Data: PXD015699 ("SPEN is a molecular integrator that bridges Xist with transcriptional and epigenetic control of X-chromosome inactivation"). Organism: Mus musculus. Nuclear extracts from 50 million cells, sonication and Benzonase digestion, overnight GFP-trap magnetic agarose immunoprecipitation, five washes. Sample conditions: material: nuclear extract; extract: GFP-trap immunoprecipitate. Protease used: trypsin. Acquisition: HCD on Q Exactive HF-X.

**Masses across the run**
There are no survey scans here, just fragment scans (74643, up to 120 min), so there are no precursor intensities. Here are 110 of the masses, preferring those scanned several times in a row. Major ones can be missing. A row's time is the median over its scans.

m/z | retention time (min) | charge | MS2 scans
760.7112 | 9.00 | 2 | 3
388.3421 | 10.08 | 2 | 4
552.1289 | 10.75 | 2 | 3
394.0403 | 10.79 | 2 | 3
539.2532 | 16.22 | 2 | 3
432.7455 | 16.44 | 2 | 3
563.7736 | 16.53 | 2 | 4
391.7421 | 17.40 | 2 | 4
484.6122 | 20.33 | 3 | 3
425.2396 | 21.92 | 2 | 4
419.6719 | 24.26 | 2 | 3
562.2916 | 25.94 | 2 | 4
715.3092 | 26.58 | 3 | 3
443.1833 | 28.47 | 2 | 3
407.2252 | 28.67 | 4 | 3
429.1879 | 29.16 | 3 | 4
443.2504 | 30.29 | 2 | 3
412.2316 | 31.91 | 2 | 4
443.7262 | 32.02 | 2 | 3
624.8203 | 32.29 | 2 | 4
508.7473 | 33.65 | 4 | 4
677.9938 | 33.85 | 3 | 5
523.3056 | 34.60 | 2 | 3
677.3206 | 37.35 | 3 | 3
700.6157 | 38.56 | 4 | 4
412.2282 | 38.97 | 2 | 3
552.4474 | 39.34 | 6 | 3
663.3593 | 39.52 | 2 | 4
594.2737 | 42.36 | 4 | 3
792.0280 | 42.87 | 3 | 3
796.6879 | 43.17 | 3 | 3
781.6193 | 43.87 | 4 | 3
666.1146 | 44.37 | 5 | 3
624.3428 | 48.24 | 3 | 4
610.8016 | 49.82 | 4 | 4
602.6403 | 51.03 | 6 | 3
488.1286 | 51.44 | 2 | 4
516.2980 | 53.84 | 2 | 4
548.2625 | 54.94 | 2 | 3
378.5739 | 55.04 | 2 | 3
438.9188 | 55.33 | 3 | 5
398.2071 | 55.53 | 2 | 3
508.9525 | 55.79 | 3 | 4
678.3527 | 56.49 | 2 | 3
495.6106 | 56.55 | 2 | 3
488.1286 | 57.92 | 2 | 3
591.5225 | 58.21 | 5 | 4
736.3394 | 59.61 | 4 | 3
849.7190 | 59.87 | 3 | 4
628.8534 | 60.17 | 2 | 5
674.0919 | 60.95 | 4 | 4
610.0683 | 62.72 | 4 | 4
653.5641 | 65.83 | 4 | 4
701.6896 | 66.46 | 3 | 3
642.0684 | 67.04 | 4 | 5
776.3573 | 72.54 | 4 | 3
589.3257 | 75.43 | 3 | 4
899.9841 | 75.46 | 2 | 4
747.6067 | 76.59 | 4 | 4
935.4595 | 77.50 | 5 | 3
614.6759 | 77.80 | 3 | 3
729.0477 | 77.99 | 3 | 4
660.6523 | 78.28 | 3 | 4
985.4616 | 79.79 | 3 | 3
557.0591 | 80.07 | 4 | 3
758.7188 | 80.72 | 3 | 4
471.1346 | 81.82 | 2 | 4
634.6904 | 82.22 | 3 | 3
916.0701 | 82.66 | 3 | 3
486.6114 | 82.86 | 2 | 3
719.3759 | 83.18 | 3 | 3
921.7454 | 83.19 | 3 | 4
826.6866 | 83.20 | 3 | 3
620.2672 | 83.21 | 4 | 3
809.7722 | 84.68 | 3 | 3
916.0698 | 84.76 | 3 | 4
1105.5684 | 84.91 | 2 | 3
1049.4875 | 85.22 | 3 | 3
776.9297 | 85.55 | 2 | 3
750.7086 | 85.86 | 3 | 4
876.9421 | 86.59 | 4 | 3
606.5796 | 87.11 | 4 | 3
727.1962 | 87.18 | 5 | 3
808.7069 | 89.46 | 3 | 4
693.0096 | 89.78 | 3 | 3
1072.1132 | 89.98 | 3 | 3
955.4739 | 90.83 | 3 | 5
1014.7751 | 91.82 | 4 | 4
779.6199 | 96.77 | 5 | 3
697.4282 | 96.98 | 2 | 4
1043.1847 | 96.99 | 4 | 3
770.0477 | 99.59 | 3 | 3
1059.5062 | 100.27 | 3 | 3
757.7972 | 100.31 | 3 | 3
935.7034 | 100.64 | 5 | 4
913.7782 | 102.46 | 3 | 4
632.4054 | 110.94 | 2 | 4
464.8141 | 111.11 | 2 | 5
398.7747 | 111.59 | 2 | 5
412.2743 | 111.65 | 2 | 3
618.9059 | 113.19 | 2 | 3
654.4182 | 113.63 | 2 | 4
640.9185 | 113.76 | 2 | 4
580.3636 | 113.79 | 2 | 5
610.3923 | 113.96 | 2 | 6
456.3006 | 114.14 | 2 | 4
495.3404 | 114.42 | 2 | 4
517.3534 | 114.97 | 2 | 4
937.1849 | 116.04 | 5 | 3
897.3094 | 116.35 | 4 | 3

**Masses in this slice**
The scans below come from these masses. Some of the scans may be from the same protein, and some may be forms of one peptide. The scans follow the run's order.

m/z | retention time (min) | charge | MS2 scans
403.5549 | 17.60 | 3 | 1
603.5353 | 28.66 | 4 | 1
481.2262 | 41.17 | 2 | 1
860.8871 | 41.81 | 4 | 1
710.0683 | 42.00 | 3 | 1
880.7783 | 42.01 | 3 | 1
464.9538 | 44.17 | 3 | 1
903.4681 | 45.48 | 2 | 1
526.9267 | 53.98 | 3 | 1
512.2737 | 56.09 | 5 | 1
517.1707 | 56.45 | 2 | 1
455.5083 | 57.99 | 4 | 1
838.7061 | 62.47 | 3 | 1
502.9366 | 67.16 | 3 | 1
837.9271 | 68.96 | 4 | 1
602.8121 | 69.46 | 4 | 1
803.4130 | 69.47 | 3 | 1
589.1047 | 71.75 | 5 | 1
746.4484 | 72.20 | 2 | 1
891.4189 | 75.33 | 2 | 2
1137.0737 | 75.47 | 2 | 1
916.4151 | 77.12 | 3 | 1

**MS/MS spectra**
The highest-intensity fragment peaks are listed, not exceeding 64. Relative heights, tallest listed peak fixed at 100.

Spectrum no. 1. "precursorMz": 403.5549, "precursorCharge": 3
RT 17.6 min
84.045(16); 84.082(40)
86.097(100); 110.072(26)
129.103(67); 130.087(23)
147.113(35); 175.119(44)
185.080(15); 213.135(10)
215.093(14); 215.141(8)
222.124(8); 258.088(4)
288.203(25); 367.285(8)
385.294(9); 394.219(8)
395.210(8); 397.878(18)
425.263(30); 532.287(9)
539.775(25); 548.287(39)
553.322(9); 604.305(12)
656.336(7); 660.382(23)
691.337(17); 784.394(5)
Assignment: LEREQQHLR
Probability correct: 0.99
Source protein: Activator protein 4 (Tfap4, Q9JIZ5)
Peak assignments:
84.045(16) E-18 immonium; 84.082(40) ?
86.097(100) L/I immonium; 110.072(26) H immonium
129.103(67) ?; 130.087(23) ?
147.113(35) ?; 175.119(44) y1
185.080(15) ?; 213.135(10) y3^2+
215.093(14) ?; 215.141(8) a2
222.124(8) ?; 258.088(4) ?
288.203(25) y2; 367.285(8) ?
385.294(9) ?; 394.219(8) ?
395.210(8) ?; 397.878(18) precursor-17^3+
425.263(30) y3; 532.287(9) ?
539.775(25) y8-17^2+; 548.287(39) y8^2+
553.322(9) y4; 604.305(12) ?
656.336(7) b5; 660.382(23) ?
691.337(17) ?; 784.394(5) b6

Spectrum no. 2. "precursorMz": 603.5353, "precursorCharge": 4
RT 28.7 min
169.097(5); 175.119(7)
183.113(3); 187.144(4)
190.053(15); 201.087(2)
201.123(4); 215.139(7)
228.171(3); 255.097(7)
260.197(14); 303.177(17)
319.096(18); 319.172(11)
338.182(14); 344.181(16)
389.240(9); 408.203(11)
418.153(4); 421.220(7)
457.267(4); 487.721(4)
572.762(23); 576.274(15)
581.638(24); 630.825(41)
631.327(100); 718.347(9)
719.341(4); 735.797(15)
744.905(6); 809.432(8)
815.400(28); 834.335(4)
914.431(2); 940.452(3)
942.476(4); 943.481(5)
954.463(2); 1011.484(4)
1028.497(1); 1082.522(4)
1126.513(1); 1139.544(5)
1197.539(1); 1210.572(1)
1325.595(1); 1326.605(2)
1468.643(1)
Assignment: AAEDAGPAQTRAEEAQPAAGTDQR
Probability correct: 0.90
Source protein: RRM domain-containing protein (Hnrnpll, Q3UXJ3)
Peak assignments:
169.097(5) ?; 175.119(7) y1
183.113(3) ?; 187.144(4) ?
190.053(15) ?; 201.087(2) ?
201.123(4) ?; 215.139(7) ?
228.171(3) ?; 255.097(7) ?
260.197(14) ?; 303.177(17) y2
319.096(18) ?; 319.172(11) ?
338.182(14) ?; 344.181(16) ?
389.240(9) ?; 408.203(11) y8^2+
418.153(4) ?; 421.220(7) ?
457.267(4) ?; 487.721(4) ?
572.762(23) ?; 576.274(15) y5
581.638(24) ?; 630.825(41) ?
631.327(100) ?; 718.347(9) y7
719.341(4) ?; 735.797(15) ?
744.905(6) ?; 809.432(8) ?
815.400(28) y8; 834.335(4) ?
914.431(2) ?; 940.452(3) y18-17^2+
942.476(4) ?; 943.481(5) ?
954.463(2) ?; 1011.484(4) ?
1028.497(1) ?; 1082.522(4) ?
1126.513(1) y11-17; 1139.544(5) b12
1197.539(1) ?; 1210.572(1) ?
1325.595(1) y13-18; 1326.605(2) y13-18 M+1
1468.643(1) ?

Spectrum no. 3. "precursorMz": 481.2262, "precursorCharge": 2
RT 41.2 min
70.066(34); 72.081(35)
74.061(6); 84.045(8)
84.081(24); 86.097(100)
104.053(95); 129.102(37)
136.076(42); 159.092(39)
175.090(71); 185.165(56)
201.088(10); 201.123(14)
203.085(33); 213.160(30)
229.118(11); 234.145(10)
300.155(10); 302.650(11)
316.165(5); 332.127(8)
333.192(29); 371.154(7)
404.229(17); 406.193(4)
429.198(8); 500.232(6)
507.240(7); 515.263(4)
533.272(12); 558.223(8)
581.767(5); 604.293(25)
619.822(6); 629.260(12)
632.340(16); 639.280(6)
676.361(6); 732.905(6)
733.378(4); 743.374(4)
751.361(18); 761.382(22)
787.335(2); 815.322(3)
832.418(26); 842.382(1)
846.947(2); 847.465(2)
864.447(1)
Assignment: M(+15.99)AE(-18.01)VEAWK
Probability correct: 0.40
Alternative assignments: something else, 0.60
Source protein: Targeting protein for Xklp2 (Tpx2, A2APB8), if the peptide is right
Peak assignments:
70.066(34) ?; 72.081(35) V immonium
74.061(6) ?; 84.045(8) E-18 immonium
84.081(24) K-17 immonium; 86.097(100) ?
104.053(95) M immonium; 129.102(37) y1-18
136.076(42) ?; 159.092(39) W immonium
175.090(71) ?; 185.165(56) ?
201.088(10) ?; 201.123(14) ?
203.085(33) ?; 213.160(30) ?
229.118(11) ?; 234.145(10) ?
300.155(10) internal VEA; 302.650(11) ?
316.165(5) y2-17; 332.127(8) ?
333.192(29) y2; 371.154(7) ?
404.229(17) y3; 406.193(4) ?
429.198(8) ?; 500.232(6) ?
507.240(7) ?; 515.263(4) y4-18
533.272(12) y4; 558.223(8) b5
581.767(5) ?; 604.293(25) ?
619.822(6) ?; 629.260(12) b6
632.340(16) y5; 639.280(6) ?
676.361(6) ?; 732.905(6) ?
733.378(4) ?; 743.374(4) y6
751.361(18) ?; 761.382(22) ?
787.335(2) ?; 815.322(3) ?
832.418(26) ?; 842.382(1) ?
846.947(2) ?; 847.465(2) ?
864.447(1) ?

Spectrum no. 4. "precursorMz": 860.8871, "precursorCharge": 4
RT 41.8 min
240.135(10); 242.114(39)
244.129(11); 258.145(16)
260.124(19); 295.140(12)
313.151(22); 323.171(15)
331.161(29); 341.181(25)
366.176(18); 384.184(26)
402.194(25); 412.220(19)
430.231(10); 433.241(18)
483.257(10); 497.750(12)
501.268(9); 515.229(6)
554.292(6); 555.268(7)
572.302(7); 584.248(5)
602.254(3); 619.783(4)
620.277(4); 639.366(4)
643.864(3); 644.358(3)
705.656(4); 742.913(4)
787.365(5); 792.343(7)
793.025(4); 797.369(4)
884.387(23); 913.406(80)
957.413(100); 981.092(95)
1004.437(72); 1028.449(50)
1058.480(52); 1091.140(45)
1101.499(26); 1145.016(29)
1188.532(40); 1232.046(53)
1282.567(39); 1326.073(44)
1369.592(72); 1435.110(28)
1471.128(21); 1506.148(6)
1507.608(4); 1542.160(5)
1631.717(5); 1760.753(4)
Assignment: none found

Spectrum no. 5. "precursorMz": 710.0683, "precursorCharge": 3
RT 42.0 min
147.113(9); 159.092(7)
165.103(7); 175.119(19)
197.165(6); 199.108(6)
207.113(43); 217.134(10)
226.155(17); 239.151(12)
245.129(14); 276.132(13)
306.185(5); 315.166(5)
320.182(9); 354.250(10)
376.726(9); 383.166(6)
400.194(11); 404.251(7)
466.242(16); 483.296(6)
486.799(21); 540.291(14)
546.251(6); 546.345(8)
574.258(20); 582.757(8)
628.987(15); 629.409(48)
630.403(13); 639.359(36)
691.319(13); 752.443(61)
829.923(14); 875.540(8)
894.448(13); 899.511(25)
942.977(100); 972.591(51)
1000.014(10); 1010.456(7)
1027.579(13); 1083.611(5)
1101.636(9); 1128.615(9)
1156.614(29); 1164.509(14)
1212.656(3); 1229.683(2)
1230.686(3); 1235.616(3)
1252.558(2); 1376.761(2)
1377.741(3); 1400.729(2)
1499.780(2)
Assignment: ARPNTVIFQEPFVPKKEK
Probability correct: 0.99
Source protein: Targeting protein for Xklp2 (Tpx2, A2APB8)
Peak assignments:
147.113(9) y1; 159.092(7) ?
165.103(7) ?; 175.119(19) ?
197.165(6) ?; 199.108(6) ?
207.113(43) ?; 217.134(10) internal PF-28
226.155(17) internal PK; 239.151(12) ?
245.129(14) internal PF; 276.132(13) ?
306.185(5) ?; 315.166(5) internal NTV
320.182(9) b6^2+; 354.250(10) internal PKK
376.726(9) b7^2+; 383.166(6) ?
400.194(11) ?; 404.251(7) y3
466.242(16) ?; 483.296(6) internal PKKE
486.799(21) y8^2+; 540.291(14) b5
546.251(6) ?; 546.345(8) ?
574.258(20) ?; 582.757(8) ?
628.987(15) ?; 629.409(48) ?
630.403(13) ?; 639.359(36) b6
691.319(13) ?; 752.443(61) b7
829.923(14) ?; 875.540(8) y7
894.448(13) ?; 899.511(25) b8
942.977(100) ?; 972.591(51) y8
1000.014(10) ?; 1010.456(7) ?
1027.579(13) b9; 1083.611(5) ?
1101.636(9) y9; 1128.615(9) a10
1156.614(29) b10; 1164.509(14) ?
1212.656(3) y10-17; 1229.683(2) y10
1230.686(3) y10 M+1; 1235.616(3) ?
1252.558(2) ?; 1376.761(2) y11
1377.741(3) ?; 1400.729(2) b12
1499.780(2) ?

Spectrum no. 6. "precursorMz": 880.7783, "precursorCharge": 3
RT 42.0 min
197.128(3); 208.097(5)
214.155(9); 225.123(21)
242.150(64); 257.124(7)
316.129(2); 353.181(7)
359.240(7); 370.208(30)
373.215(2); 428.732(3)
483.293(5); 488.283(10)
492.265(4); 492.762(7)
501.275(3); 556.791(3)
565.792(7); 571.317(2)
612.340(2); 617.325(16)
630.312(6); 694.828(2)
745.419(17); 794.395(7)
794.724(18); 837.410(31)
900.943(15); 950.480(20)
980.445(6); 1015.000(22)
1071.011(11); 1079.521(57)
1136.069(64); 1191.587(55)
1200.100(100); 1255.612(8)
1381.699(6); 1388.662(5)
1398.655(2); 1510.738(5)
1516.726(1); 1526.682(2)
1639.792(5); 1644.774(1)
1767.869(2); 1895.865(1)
Assignment: LQQLEEVRQQEEEQQKEELAR
Probability correct: 0.99
Source protein: Targeting protein for Xklp2 (Tpx2, A2APB8)
Peak assignments:
197.128(3) ?; 208.097(5) ?
214.155(9) a2; 225.123(21) b2-17
242.150(64) b2; 257.124(7) internal QQ
316.129(2) ?; 353.181(7) b3-17
359.240(7) y3; 370.208(30) b3
373.215(2) y6^2+; 428.732(3) y7-17^2+
483.293(5) b4; 488.283(10) y4
492.265(4) y8-18^2+; 492.762(7) y8-17^2+
501.275(3) y8^2+; 556.791(3) y9-18^2+
565.792(7) y9^2+; 571.317(2) ?
612.340(2) b5; 617.325(16) y5
630.312(6) y10^2+; 694.828(2) y11^2+
745.419(17) y6; 794.395(7) ?
794.724(18) ?; 837.410(31) ?
900.943(15) y14^2+; 950.480(20) y15^2+
980.445(6) ?; 1015.000(22) y16^2+
1071.011(11) y17-17^2+; 1079.521(57) y17^2+
1136.069(64) y18^2+; 1191.587(55) y19-17^2+
1200.100(100) y19^2+; 1255.612(8) y20-17^2+
1381.699(6) b11; 1388.662(5) y11
1398.655(2) ?; 1510.738(5) b12
1516.726(1) y12; 1526.682(2) ?
1639.792(5) b13; 1644.774(1) y13
1767.869(2) b14; 1895.865(1) ?

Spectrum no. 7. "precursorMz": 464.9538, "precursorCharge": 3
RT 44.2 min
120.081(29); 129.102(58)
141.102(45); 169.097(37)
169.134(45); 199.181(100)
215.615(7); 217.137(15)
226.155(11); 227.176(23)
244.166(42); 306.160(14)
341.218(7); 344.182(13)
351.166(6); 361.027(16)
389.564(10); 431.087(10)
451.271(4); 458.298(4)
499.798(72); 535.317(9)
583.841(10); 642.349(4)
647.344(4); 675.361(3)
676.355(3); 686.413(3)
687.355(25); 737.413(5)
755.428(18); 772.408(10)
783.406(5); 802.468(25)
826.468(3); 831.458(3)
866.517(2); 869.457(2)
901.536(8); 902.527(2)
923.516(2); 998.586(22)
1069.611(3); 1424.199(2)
Assignment: LLPAPVSKETLPK
Probability correct: 0.99
Source protein: Origin recognition complex subunit 2 (Orc2, Q60862)
Peak assignments:
120.081(29) ?; 129.102(58) y1-18
141.102(45) internal PA-28; 169.097(37) internal PA
169.134(45) ?; 199.181(100) a2
215.615(7) ?; 217.137(15) ?
226.155(11) y2-18; 227.176(23) b2
244.166(42) y2; 306.160(14) ?
341.218(7) ?; 344.182(13) internal ETL
351.166(6) ?; 361.027(16) ?
389.564(10) y11^3+; 431.087(10) ?
451.271(4) y8^2+; 458.298(4) y4
499.798(72) y9^2+; 535.317(9) y10^2+
583.841(10) y11^2+; 642.349(4) internal PVSKET
647.344(4) ?; 675.361(3) ?
676.355(3) ?; 686.413(3) ?
687.355(25) ?; 737.413(5) ?
755.428(18) ?; 772.408(10) ?
783.406(5) ?; 802.468(25) y7
826.468(3) ?; 831.458(3) ?
866.517(2) ?; 869.457(2) ?
901.536(8) y8; 902.527(2) ?
923.516(2) ?; 998.586(22) y9
1069.611(3) ?; 1424.199(2) ?

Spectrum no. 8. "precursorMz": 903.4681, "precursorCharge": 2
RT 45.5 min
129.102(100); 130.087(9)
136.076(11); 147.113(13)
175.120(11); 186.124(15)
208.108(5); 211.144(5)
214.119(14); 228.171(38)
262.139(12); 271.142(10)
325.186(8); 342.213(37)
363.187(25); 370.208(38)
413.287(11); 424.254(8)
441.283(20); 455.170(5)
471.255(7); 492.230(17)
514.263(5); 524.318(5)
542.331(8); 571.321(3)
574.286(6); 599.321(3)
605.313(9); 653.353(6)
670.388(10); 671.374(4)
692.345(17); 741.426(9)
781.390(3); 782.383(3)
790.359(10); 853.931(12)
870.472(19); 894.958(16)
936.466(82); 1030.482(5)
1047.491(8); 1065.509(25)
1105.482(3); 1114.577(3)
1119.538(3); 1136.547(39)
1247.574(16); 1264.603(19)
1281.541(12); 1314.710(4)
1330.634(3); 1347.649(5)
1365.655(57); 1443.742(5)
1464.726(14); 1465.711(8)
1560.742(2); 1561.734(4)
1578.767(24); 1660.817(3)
Assignment: VKNVTQAEPFSLETDK
Probability correct: 0.99
Source protein: Targeting protein for Xklp2 (Tpx2, A2APB8)
Peak assignments:
129.102(100) y1-18; 130.087(9) y1-17
136.076(11) ?; 147.113(13) y1
175.120(11) ?; 186.124(15) internal NV-28
208.108(5) ?; 211.144(5) b2-17
214.119(14) internal NV; 228.171(38) b2
262.139(12) y2; 271.142(10) ?
325.186(8) b3-17; 342.213(37) b3
363.187(25) y3; 370.208(38) ?
413.287(11) a4; 424.254(8) b4-17
441.283(20) b4; 455.170(5) ?
471.255(7) ?; 492.230(17) y4
514.263(5) ?; 524.318(5) b5-18
542.331(8) b5; 571.321(3) ?
574.286(6) internal PFSLE; 599.321(3) ?
605.313(9) y5; 653.353(6) ?
670.388(10) b6; 671.374(4) ?
692.345(17) y6; 741.426(9) b7
781.390(3) ?; 782.383(3) ?
790.359(10) ?; 853.931(12) y15^2+
870.472(19) b8; 894.958(16) precursor-17^2+
936.466(82) y8; 1030.482(5) ?
1047.491(8) y9-18; 1065.509(25) y9
1105.482(3) ?; 1114.577(3) ?
1119.538(3) ?; 1136.547(39) y10
1247.574(16) y11-17; 1264.603(19) y11
1281.541(12) ?; 1314.710(4) b12
1330.634(3) ?; 1347.649(5) y12-18
1365.655(57) y12; 1443.742(5) b13
1464.726(14) y13; 1465.711(8) ?
1560.742(2) y14-18; 1561.734(4) y14-17
1578.767(24) y14; 1660.817(3) ?

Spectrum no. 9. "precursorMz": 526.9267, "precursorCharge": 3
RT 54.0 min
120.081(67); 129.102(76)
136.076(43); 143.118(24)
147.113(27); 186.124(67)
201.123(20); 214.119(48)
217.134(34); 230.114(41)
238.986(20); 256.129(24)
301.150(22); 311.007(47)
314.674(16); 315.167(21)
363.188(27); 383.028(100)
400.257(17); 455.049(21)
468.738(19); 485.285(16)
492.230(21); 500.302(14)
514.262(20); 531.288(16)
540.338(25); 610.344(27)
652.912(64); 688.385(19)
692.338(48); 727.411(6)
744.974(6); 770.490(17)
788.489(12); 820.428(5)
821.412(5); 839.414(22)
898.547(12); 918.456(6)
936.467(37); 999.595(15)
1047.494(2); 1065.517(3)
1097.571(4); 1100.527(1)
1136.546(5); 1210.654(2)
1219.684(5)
Relative to scan 8, the neutral mass is about 227.16 Da lighter. Recurring here: scan 8's y1, y3, y4, y8, y9 and y10. Moved by the same mass: scan 8's b4 to 214.119 (b2 here), b5 to 315.167 (b3 here), b7 to 514.262 (b5 here).
Assignment: NVTQAEPFSLETDK
Probability correct: 0.99
Source protein: Targeting protein for Xklp2 (Tpx2, A2APB8)
Peak assignments:
120.081(67) F immonium; 129.102(76) y1-18
136.076(43) ?; 143.118(24) ?
147.113(27) y1; 186.124(67) a2
201.123(20) ?; 214.119(48) b2
217.134(34) ?; 230.114(41) ?
238.986(20) ?; 256.129(24) ?
301.150(22) internal TQA; 311.007(47) ?
314.674(16) ?; 315.167(21) b3
363.188(27) y3; 383.028(100) ?
400.257(17) ?; 455.049(21) ?
468.738(19) y8^2+; 485.285(16) ?
492.230(21) y4; 500.302(14) ?
514.262(20) b5; 531.288(16) ?
540.338(25) ?; 610.344(27) ?
652.912(64) ?; 688.385(19) ?
692.338(48) ?; 727.411(6) ?
744.974(6) ?; 770.490(17) ?
788.489(12) ?; 820.428(5) ?
821.412(5) y7-18; 839.414(22) y7
898.547(12) ?; 918.456(6) y8-18
936.467(37) y8; 999.595(15) ?
1047.494(2) y9-18; 1065.517(3) y9
1097.571(4) ?; 1100.527(1) ?
1136.546(5) y10; 1210.654(2) ?
1219.684(5) ?
Likely co-fragmented peptide: VNNSSLIGVGYTQTLRPGVK [z=4] - y4 400.257, y7 770.490, y8 898.547, y9 999.595, y11 1219.684

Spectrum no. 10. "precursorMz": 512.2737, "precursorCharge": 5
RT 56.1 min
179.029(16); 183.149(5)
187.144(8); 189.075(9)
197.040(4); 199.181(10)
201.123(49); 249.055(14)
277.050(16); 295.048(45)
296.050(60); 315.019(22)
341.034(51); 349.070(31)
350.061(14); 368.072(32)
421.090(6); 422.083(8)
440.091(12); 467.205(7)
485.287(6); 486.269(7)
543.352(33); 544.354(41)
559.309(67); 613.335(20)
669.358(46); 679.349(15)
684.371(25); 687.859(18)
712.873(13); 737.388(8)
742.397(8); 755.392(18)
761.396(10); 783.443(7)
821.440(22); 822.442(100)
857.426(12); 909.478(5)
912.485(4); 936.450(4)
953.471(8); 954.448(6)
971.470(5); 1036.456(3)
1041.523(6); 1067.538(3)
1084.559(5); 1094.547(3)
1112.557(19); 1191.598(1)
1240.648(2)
Assignment: KSLAENPSGSLVQEPFQLATERR
Probability correct: 0.60
Alternative assignments: something else, 0.40
Source protein: Targeting protein for Xklp2 (Tpx2, A2APB8), if the peptide is right
Peak assignments:
179.029(16) ?; 183.149(5) ?
187.144(8) ?; 189.075(9) ?
197.040(4) ?; 199.181(10) ?
201.123(49) ?; 249.055(14) ?
277.050(16) ?; 295.048(45) ?
296.050(60) ?; 315.019(22) ?
341.034(51) ?; 349.070(31) ?
350.061(14) ?; 368.072(32) ?
421.090(6) ?; 422.083(8) ?
440.091(12) ?; 467.205(7) ?
485.287(6) ?; 486.269(7) ?
543.352(33) ?; 544.354(41) ?
559.309(67) y9^2+; 613.335(20) ?
669.358(46) ?; 679.349(15) y11-17^2+
684.371(25) ?; 687.859(18) y11^2+
712.873(13) ?; 737.388(8) y12^2+
742.397(8) ?; 755.392(18) ?
761.396(10) ?; 783.443(7) ?
821.440(22) ?; 822.442(100) ?
857.426(12) ?; 909.478(5) y16^2+
912.485(4) ?; 936.450(4) ?
953.471(8) b10-18; 954.448(6) b10-17
971.470(5) b10; 1036.456(3) ?
1041.523(6) ?; 1067.538(3) b11-17
1084.559(5) b11; 1094.547(3) ?
1112.557(19) ?; 1191.598(1) ?
1240.648(2) ?

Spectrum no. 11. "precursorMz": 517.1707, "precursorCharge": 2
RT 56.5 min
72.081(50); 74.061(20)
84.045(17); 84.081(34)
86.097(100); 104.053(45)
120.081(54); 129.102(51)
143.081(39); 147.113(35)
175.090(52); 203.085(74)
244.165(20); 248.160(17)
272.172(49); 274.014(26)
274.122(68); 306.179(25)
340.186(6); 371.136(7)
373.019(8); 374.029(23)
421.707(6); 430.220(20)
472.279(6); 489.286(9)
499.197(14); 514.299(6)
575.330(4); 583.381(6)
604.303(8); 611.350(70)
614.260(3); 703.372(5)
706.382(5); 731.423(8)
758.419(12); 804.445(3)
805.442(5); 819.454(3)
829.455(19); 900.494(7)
Assignment: unassigned
Part of the spectrum fits: MAAFPLEPR [z=2] - b2 203.085, y2 272.172, b3 274.122, y4 514.299, y5 611.350, y6 758.419, y7 829.455, y8 900.494

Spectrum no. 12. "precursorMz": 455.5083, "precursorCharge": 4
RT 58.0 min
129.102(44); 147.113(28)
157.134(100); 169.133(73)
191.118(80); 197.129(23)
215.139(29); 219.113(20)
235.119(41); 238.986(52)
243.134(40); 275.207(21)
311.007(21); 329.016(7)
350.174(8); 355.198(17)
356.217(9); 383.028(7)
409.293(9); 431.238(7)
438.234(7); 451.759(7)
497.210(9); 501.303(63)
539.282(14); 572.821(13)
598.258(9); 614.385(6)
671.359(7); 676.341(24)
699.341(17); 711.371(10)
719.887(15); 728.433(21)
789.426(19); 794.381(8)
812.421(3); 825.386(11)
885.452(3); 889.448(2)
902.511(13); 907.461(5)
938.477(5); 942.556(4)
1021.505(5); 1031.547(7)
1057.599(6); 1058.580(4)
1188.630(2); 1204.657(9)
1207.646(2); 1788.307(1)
Assignment: ALPVPHFDTINLPEKK
Probability correct: 0.99
Source protein: Targeting protein for Xklp2 (Tpx2, A2APB8)
Peak assignments:
129.102(44) y1-18; 147.113(28) y1
157.134(100) a2; 169.133(73) ?
191.118(80) ?; 197.129(23) ?
215.139(29) ?; 219.113(20) ?
235.119(41) ?; 238.986(52) ?
243.134(40) ?; 275.207(21) y2
311.007(21) ?; 329.016(7) ?
350.174(8) ?; 355.198(17) internal PEK
356.217(9) ?; 383.028(7) ?
409.293(9) ?; 431.238(7) internal PVPH
438.234(7) ?; 451.759(7) ?
497.210(9) internal PHFD; 501.303(63) y4
539.282(14) ?; 572.821(13) ?
598.258(9) internal PHFDT; 614.385(6) y5
671.359(7) y11^2+; 676.341(24) ?
699.341(17) ?; 711.371(10) y12-17^2+
719.887(15) y12^2+; 728.433(21) y6
789.426(19) ?; 794.381(8) ?
812.421(3) ?; 825.386(11) ?
885.452(3) ?; 889.448(2) ?
902.511(13) ?; 907.461(5) ?
938.477(5) ?; 942.556(4) y8
1021.505(5) ?; 1031.547(7) ?
1057.599(6) y9; 1058.580(4) ?
1188.630(2) ?; 1204.657(9) y10
1207.646(2) ?; 1788.307(1) ?
Likely co-fragmented peptide: AFLEILHTYQK [z=3] - b2 219.113, y3 438.234, y4 539.282, y5 676.341, y6 789.426, y7 902.511, y8 1031.547

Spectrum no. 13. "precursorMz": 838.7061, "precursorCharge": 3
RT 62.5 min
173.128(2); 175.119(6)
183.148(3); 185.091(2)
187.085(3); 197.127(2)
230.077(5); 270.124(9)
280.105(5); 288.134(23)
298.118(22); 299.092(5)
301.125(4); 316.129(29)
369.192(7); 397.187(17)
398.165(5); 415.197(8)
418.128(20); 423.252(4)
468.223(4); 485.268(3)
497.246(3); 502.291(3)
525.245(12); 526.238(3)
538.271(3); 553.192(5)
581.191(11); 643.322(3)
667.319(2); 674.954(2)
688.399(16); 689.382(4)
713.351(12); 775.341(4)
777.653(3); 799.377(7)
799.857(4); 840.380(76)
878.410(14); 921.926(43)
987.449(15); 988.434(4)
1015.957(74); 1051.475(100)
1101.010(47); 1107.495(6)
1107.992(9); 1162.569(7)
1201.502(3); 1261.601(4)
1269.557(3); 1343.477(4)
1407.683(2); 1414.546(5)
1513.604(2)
Assignment: unknown

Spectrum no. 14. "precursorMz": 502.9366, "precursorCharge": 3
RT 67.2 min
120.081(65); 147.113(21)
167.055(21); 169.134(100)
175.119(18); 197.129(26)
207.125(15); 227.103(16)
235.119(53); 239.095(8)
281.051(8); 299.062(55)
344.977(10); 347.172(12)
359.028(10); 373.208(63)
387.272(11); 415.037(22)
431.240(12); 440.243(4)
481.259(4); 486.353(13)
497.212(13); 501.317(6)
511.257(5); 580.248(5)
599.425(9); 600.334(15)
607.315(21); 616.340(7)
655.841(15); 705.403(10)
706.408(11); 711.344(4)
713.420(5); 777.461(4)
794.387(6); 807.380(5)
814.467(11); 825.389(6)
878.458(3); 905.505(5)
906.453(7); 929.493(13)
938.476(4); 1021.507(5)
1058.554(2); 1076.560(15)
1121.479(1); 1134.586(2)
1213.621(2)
Assignment: PVPHFDTINLPEK
Probability correct: 0.99
Source protein: Targeting protein for Xklp2 (Tpx2, A2APB8)
Peak assignments:
120.081(65) F immonium; 147.113(21) y1
167.055(21) ?; 169.134(100) a2
175.119(18) ?; 197.129(26) b2
207.125(15) internal PH-28; 227.103(16) internal PE
235.119(53) internal PH; 239.095(8) ?
281.051(8) ?; 299.062(55) ?
344.977(10) ?; 347.172(12) b6^2+
359.028(10) ?; 373.208(63) y3
387.272(11) ?; 415.037(22) ?
431.240(12) b4; 440.243(4) ?
481.259(4) internal VPHF; 486.353(13) ?
497.212(13) internal PHFD; 501.317(6) ?
511.257(5) b9^2+; 580.248(5) ?
599.425(9) ?; 600.334(15) y5
607.315(21) y10^2+; 616.340(7) ?
655.841(15) y11^2+; 705.403(10) ?
706.408(11) ?; 711.344(4) internal PHFDTI
713.420(5) y6; 777.461(4) ?
794.387(6) b7; 807.380(5) ?
814.467(11) y7; 825.389(6) ?
878.458(3) ?; 905.505(5) ?
906.453(7) ?; 929.493(13) y8
938.476(4) ?; 1021.507(5) b9
1058.554(2) y9-18; 1076.560(15) y9
1121.479(1) ?; 1134.586(2) b10
1213.621(2) y10

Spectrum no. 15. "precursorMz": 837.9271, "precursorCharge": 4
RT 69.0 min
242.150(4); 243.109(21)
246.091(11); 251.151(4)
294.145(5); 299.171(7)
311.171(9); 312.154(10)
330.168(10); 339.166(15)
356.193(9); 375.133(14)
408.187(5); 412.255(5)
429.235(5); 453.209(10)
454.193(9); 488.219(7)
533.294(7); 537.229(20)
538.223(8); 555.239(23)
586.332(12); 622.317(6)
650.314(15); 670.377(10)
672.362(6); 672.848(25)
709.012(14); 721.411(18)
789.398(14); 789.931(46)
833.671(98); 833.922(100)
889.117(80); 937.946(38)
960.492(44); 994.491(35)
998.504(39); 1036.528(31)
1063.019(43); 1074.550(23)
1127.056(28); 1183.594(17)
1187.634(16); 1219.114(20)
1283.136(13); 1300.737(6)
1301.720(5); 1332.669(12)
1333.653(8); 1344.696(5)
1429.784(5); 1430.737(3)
Assignment: QNLDTIVQAIQHIEGTQDKQELEEEQRR
Probability correct: 0.90
Source protein: Activator protein 4 (Tfap4, Q9JIZ5)
Peak assignments:
242.150(4) internal IQ; 243.109(21) b2
246.091(11) ?; 251.151(4) internal HI
294.145(5) ?; 299.171(7) internal VQA
311.171(9) ?; 312.154(10) internal LDT-18
330.168(10) internal LDT; 339.166(15) b3-17
356.193(9) b3; 375.133(14) ?
408.187(5) ?; 412.255(5) internal IVQA
429.235(5) internal DTIV; 453.209(10) b4-18
454.193(9) b4-17; 488.219(7) ?
533.294(7) ?; 537.229(20) ?
538.223(8) ?; 555.239(23) b5-17
586.332(12) ?; 622.317(6) ?
650.314(15) ?; 670.377(10) ?
672.362(6) b12-18^2+; 672.848(25) y10^2+
709.012(14) y17^3+; 721.411(18) ?
789.398(14) y19^3+; 789.931(46) ?
833.671(98) precursor-17^4+; 833.922(100) precursor-17^4+ M+1
889.117(80) ?; 937.946(38) y15^2+
960.492(44) ?; 994.491(35) y16^2+
998.504(39) y25^3+; 1036.528(31) ?
1063.019(43) y17^2+; 1074.550(23) ?
1127.056(28) y18^2+; 1183.594(17) y19^2+
1187.634(16) ?; 1219.114(20) y20^2+
1283.136(13) y21^2+; 1300.737(6) ?
1301.720(5) ?; 1332.669(12) y22^2+
1333.653(8) ?; 1344.696(5) y10
1429.784(5) ?; 1430.737(3) y24-18^2+

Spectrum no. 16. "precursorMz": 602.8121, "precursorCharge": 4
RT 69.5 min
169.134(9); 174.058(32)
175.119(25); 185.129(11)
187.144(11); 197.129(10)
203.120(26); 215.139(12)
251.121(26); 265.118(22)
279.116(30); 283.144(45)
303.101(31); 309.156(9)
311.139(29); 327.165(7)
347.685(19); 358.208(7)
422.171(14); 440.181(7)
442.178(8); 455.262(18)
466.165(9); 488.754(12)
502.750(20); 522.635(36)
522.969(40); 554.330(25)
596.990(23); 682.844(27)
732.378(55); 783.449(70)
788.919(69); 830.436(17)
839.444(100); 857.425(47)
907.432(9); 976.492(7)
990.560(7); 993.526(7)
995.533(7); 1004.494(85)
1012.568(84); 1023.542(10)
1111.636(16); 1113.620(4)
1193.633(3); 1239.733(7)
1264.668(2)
Assignment: (+42.01)-MEYFMVPTQKVPSLQHFRK
Probability correct: 0.90
Source protein: Activator protein 4 (Tfap4, Q9JIZ5)
Peak assignments:
169.134(9) ?; 174.058(32) b1
175.119(25) ?; 185.129(11) ?
187.144(11) ?; 197.129(10) ?
203.120(26) ?; 215.139(12) ?
251.121(26) ?; 265.118(22) ?
279.116(30) ?; 283.144(45) ?
303.101(31) b2; 309.156(9) internal PTQ-18
311.139(29) ?; 327.165(7) internal PTQ
347.685(19) ?; 358.208(7) internal TQK
422.171(14) internal EYF-18; 440.181(7) internal EYF
442.178(8) internal YFM; 455.262(18) internal PTQK
466.165(9) b3; 488.754(12) ?
502.750(20) ?; 522.635(36) y13^3+
522.969(40) y13^3+ M+1; 554.330(25) internal PTQKV
596.990(23) ?; 682.844(27) ?
732.378(55) ?; 783.449(70) y13^2+
788.919(69) ?; 830.436(17) ?
839.444(100) ?; 857.425(47) ?
907.432(9) ?; 976.492(7) ?
990.560(7) ?; 993.526(7) ?
995.533(7) ?; 1004.494(85) ?
1012.568(84) y8; 1023.542(10) ?
1111.636(16) y9; 1113.620(4) ?
1193.633(3) ?; 1239.733(7) y10
1264.668(2) ?

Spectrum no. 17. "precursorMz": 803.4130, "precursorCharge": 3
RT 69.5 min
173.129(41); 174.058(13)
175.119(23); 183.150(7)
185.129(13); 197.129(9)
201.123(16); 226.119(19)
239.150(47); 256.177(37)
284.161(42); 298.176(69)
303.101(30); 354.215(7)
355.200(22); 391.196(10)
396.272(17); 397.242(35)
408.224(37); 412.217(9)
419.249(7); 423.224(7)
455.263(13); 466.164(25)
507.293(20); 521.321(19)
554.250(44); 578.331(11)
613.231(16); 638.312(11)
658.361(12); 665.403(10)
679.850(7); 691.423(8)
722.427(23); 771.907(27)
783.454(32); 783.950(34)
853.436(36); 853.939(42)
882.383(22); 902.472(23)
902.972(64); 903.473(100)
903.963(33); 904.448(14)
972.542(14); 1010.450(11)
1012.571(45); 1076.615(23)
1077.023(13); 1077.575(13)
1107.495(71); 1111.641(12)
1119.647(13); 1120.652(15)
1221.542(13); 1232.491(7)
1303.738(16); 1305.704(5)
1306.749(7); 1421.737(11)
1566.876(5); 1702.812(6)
Same neutral mass as scan 16, at another charge and at about the same time. The peaks in common include that scan's b1, b2, b3, y8, y9 and y13^2+.
Assignment: (+42.01)-MEYFMVPTQKVPSLQHFRK
Probability correct: 0.90
Source protein: Activator protein 4 (Tfap4, Q9JIZ5)
Peak assignments:
173.129(41) ?; 174.058(13) b1
175.119(23) ?; 183.150(7) ?
185.129(13) ?; 197.129(9) ?
201.123(16) ?; 226.119(19) ?
239.150(47) ?; 256.177(37) ?
284.161(42) ?; 298.176(69) ?
303.101(30) b2; 354.215(7) ?
355.200(22) ?; 391.196(10) ?
396.272(17) ?; 397.242(35) ?
408.224(37) ?; 412.217(9) ?
419.249(7) ?; 423.224(7) ?
455.263(13) ?; 466.164(25) b3
507.293(20) ?; 521.321(19) ?
554.250(44) ?; 578.331(11) ?
613.231(16) b4; 638.312(11) ?
658.361(12) ?; 665.403(10) ?
679.850(7) ?; 691.423(8) ?
722.427(23) ?; 771.907(27) ?
783.454(32) y13^2+; 783.950(34) y13^2+ M+1
853.436(36) ?; 853.939(42) ?
882.383(22) ?; 902.472(23) ?
902.972(64) ?; 903.473(100) ?
903.963(33) ?; 904.448(14) ?
972.542(14) ?; 1010.450(11) ?
1012.571(45) y8; 1076.615(23) ?
1077.023(13) ?; 1077.575(13) ?
1107.495(71) ?; 1111.641(12) y9
1119.647(13) ?; 1120.652(15) ?
1221.542(13) ?; 1232.491(7) ?
1303.738(16) ?; 1305.704(5) ?
1306.749(7) ?; 1421.737(11) ?
1566.876(5) ?; 1702.812(6) ?

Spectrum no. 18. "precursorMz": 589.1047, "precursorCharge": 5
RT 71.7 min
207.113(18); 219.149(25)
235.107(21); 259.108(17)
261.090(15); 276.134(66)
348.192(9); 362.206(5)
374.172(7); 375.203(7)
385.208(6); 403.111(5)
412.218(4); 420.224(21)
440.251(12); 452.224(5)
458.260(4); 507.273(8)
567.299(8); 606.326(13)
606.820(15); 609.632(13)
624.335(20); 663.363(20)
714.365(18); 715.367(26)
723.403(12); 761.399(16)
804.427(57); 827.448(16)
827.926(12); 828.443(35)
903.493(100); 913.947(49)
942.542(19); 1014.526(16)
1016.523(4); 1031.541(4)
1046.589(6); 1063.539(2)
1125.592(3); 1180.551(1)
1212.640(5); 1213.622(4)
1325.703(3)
Assignment: ETKVPSVQFVGDDDVLSHILDREGGTK
Probability correct: 0.90
Source protein: Origin recognition complex subunit 2 (Orc2, Q60862)
Peak assignments:
207.113(18) ?; 219.149(25) ?
235.107(21) ?; 259.108(17) ?
261.090(15) ?; 276.134(66) ?
348.192(9) ?; 362.206(5) y4
374.172(7) ?; 375.203(7) ?
385.208(6) ?; 403.111(5) internal GDDD
412.218(4) internal PSVQ; 420.224(21) ?
440.251(12) b4-18; 452.224(5) ?
458.260(4) b4; 507.273(8) ?
567.299(8) ?; 606.326(13) ?
606.820(15) y11^2+; 609.632(13) y17^3+
624.335(20) b6-18; 663.363(20) y12^2+
714.365(18) ?; 715.367(26) ?
723.403(12) b7-18; 761.399(16) y14-18^2+
804.427(57) ?; 827.448(16) ?
827.926(12) y15^2+; 828.443(35) ?
903.493(100) ?; 913.947(49) y17^2+
942.542(19) ?; 1014.526(16) ?
1016.523(4) b9; 1031.541(4) ?
1046.589(6) ?; 1063.539(2) ?
1125.592(3) y10; 1180.551(1) ?
1212.640(5) y11; 1213.622(4) ?
1325.703(3) y12
Likely co-fragmented peptide: FQVGDLVWSK [z=2] - b2 276.134, b3 375.203, y3 420.224, y7 804.427, y8 903.493

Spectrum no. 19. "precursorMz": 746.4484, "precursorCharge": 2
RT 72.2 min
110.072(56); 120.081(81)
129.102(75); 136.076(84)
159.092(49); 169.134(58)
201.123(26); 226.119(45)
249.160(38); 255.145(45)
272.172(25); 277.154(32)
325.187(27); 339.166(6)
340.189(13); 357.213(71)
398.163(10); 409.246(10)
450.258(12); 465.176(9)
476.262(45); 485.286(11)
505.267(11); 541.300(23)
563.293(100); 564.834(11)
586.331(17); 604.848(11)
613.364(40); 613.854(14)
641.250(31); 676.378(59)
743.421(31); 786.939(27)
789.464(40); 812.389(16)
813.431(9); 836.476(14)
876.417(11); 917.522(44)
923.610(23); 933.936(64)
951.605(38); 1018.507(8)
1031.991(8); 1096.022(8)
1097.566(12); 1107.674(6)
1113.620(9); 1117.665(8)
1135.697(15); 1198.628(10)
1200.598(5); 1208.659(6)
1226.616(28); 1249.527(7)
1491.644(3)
Assignment: IRPTGLLTVPSPQI
Probability correct: 0.35
Alternative assignments: something else, 0.65
Source protein: TBC domain-containing protein kinase-like protein (Tbck, Q8BM85), if the peptide is right
Peak assignments:
110.072(56) ?; 120.081(81) ?
129.102(75) ?; 136.076(84) ?
159.092(49) ?; 169.134(58) ?
201.123(26) ?; 226.119(45) ?
249.160(38) ?; 255.145(45) ?
272.172(25) ?; 277.154(32) ?
325.187(27) ?; 339.166(6) ?
340.189(13) y3-17; 357.213(71) y3
398.163(10) ?; 409.246(10) ?
450.258(12) ?; 465.176(9) ?
476.262(45) ?; 485.286(11) ?
505.267(11) ?; 541.300(23) y5
563.293(100) ?; 564.834(11) ?
586.331(17) ?; 604.848(11) ?
613.364(40) ?; 613.854(14) ?
641.250(31) ?; 676.378(59) ?
743.421(31) ?; 786.939(27) ?
789.464(40) ?; 812.389(16) ?
813.431(9) ?; 836.476(14) y8-18
876.417(11) ?; 917.522(44) ?
923.610(23) a9; 933.936(64) ?
951.605(38) b9; 1018.507(8) ?
1031.991(8) ?; 1096.022(8) ?
1097.566(12) ?; 1107.674(6) ?
1113.620(9) ?; 1117.665(8) b11-18
1135.697(15) b11; 1198.628(10) ?
1200.598(5) ?; 1208.659(6) ?
1226.616(28) ?; 1249.527(7) ?
1491.644(3) ?

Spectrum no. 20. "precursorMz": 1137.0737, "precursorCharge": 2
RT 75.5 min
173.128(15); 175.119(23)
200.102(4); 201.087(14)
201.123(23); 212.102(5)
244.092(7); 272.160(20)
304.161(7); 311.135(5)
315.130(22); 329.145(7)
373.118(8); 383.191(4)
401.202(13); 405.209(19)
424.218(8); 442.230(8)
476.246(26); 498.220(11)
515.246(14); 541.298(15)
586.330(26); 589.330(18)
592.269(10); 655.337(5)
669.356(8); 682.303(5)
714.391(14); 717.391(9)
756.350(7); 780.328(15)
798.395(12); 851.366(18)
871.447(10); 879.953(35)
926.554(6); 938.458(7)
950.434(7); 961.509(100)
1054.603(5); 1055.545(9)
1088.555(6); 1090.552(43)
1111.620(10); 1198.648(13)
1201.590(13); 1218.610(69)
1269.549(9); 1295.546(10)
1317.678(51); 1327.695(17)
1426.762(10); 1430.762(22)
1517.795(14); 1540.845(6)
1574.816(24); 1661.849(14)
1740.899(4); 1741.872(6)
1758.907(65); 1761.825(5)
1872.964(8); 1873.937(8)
Assignment: SLAENPSGSLVQEPFQLATER
Probability correct: 0.99
Source protein: Targeting protein for Xklp2 (Tpx2, A2APB8)
Peak assignments:
173.128(15) a2; 175.119(23) y1
200.102(4) ?; 201.087(14) internal AE
201.123(23) b2; 212.102(5) internal NP
244.092(7) internal EN; 272.160(20) b3
304.161(7) y2; 311.135(5) ?
315.130(22) internal AEN; 329.145(7) internal PSGS
373.118(8) ?; 383.191(4) b4-18
401.202(13) b4; 405.209(19) y3
424.218(8) ?; 442.230(8) internal PSGSL
476.246(26) y4; 498.220(11) b5-17
515.246(14) b5; 541.298(15) internal PSGSLV
586.330(26) ?; 589.330(18) y5
592.269(10) ?; 655.337(5) ?
669.356(8) ?; 682.303(5) b7-17
714.391(14) ?; 717.391(9) y6
756.350(7) b8; 780.328(15) ?
798.395(12) ?; 851.366(18) ?
871.447(10) y16-17^2+; 879.953(35) y16^2+
926.554(6) ?; 938.458(7) b10-18
950.434(7) ?; 961.509(100) y8
1054.603(5) ?; 1055.545(9) b11
1088.555(6) ?; 1090.552(43) y9
1111.620(10) ?; 1198.648(13) ?
1201.590(13) y10-17; 1218.610(69) y10
1269.549(9) ?; 1295.546(10) ?
1317.678(51) y11; 1327.695(17) ?
1426.762(10) ?; 1430.762(22) y12
1517.795(14) y13; 1540.845(6) ?
1574.816(24) y14; 1661.849(14) y15
1740.899(4) y16-18; 1741.872(6) y16-17
1758.907(65) y16; 1761.825(5) ?
1872.964(8) ?; 1873.937(8) ?

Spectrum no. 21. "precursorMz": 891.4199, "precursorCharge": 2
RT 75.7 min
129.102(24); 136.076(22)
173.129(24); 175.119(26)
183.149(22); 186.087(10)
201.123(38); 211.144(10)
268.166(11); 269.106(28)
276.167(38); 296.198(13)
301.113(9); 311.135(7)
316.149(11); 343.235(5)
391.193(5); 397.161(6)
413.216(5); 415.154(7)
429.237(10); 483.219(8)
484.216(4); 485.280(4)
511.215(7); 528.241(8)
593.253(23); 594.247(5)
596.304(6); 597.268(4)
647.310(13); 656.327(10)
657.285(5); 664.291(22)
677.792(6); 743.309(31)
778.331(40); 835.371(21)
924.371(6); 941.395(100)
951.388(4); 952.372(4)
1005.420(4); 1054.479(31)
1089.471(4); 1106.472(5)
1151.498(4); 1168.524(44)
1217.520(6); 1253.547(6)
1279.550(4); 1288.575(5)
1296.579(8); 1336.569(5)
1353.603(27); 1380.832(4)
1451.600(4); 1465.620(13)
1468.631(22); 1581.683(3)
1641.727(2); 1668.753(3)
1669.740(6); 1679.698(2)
Assignment: unknown

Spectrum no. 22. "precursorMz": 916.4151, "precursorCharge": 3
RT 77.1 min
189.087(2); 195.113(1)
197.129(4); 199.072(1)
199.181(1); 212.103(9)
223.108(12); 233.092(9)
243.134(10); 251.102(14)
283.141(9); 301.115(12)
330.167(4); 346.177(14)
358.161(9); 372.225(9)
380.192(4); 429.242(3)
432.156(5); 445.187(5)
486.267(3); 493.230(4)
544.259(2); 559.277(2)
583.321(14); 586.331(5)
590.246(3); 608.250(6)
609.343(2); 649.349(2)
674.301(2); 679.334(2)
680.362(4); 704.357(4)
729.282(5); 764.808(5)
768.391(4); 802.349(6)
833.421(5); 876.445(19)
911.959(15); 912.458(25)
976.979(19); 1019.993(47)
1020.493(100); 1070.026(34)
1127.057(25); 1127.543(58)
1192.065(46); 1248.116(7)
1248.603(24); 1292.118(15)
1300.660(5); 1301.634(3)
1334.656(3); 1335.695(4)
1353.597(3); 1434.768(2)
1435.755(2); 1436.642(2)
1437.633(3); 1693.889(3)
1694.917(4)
Assignment: not identified

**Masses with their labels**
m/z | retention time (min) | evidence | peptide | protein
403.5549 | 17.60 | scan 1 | LEREQQHLR | Tfap4
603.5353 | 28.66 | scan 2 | AAEDAGPAQTRAEEAQPAAGTDQR | Hnrnpll
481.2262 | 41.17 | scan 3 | M(+15.99)AE(-18.01)VEAWK (only a guess) | Tpx2, if the peptide is right
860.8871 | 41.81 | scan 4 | unlabelled | -
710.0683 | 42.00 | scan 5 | ARPNTVIFQEPFVPKKEK | Tpx2
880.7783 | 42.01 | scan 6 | LQQLEEVRQQEEEQQKEELAR | Tpx2
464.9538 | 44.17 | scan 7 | LLPAPVSKETLPK | Orc2
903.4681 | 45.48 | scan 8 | VKNVTQAEPFSLETDK | Tpx2
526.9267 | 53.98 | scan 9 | NVTQAEPFSLETDK | Tpx2
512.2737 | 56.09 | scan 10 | KSLAENPSGSLVQEPFQLATERR (uncertain) | Tpx2, if the peptide is right
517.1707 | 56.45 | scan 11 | unlabelled | -
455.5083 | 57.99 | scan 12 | ALPVPHFDTINLPEKK | Tpx2
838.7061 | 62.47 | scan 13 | unlabelled | -
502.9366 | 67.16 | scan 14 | PVPHFDTINLPEK | Tpx2
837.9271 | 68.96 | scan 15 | QNLDTIVQAIQHIEGTQDKQELEEEQRR | Tfap4
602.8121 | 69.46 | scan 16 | (+42.01)-MEYFMVPTQKVPSLQHFRK | Tfap4
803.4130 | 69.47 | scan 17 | (+42.01)-MEYFMVPTQKVPSLQHFRK | Tfap4
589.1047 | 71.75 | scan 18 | ETKVPSVQFVGDDDVLSHILDREGGTK | Orc2
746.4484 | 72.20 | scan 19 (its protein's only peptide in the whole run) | IRPTGLLTVPSPQI (only a guess) | Tbck, if the peptide is right (rests on one peptide)
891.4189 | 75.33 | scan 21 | unlabelled | -
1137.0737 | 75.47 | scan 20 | SLAENPSGSLVQEPFQLATER | Tpx2
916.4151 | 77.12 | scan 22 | unlabelled | -

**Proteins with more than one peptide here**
- Scans 1, 15, 16 and 17: 3 peptides of Activator protein 4 (Tfap4, Q9JIZ5). These scans cover residues 1-19, 212-220 and 267-294 of its 338 residues.
- Scans 5, 6, 8, 9, 12, 14 and 20: 7 peptides of Targeting protein for Xklp2 (Tpx2, A2APB8). These scans cover residues 567-598, 626-643, 645-665 and 685-705 of its 745 residues. Scans 3 and 10 may belong here too.
- Scans 7 and 18: 2 peptides of Origin recognition complex subunit 2 (Orc2, Q60862). These scans cover residues 8-34 and 216-228 of its 576 residues.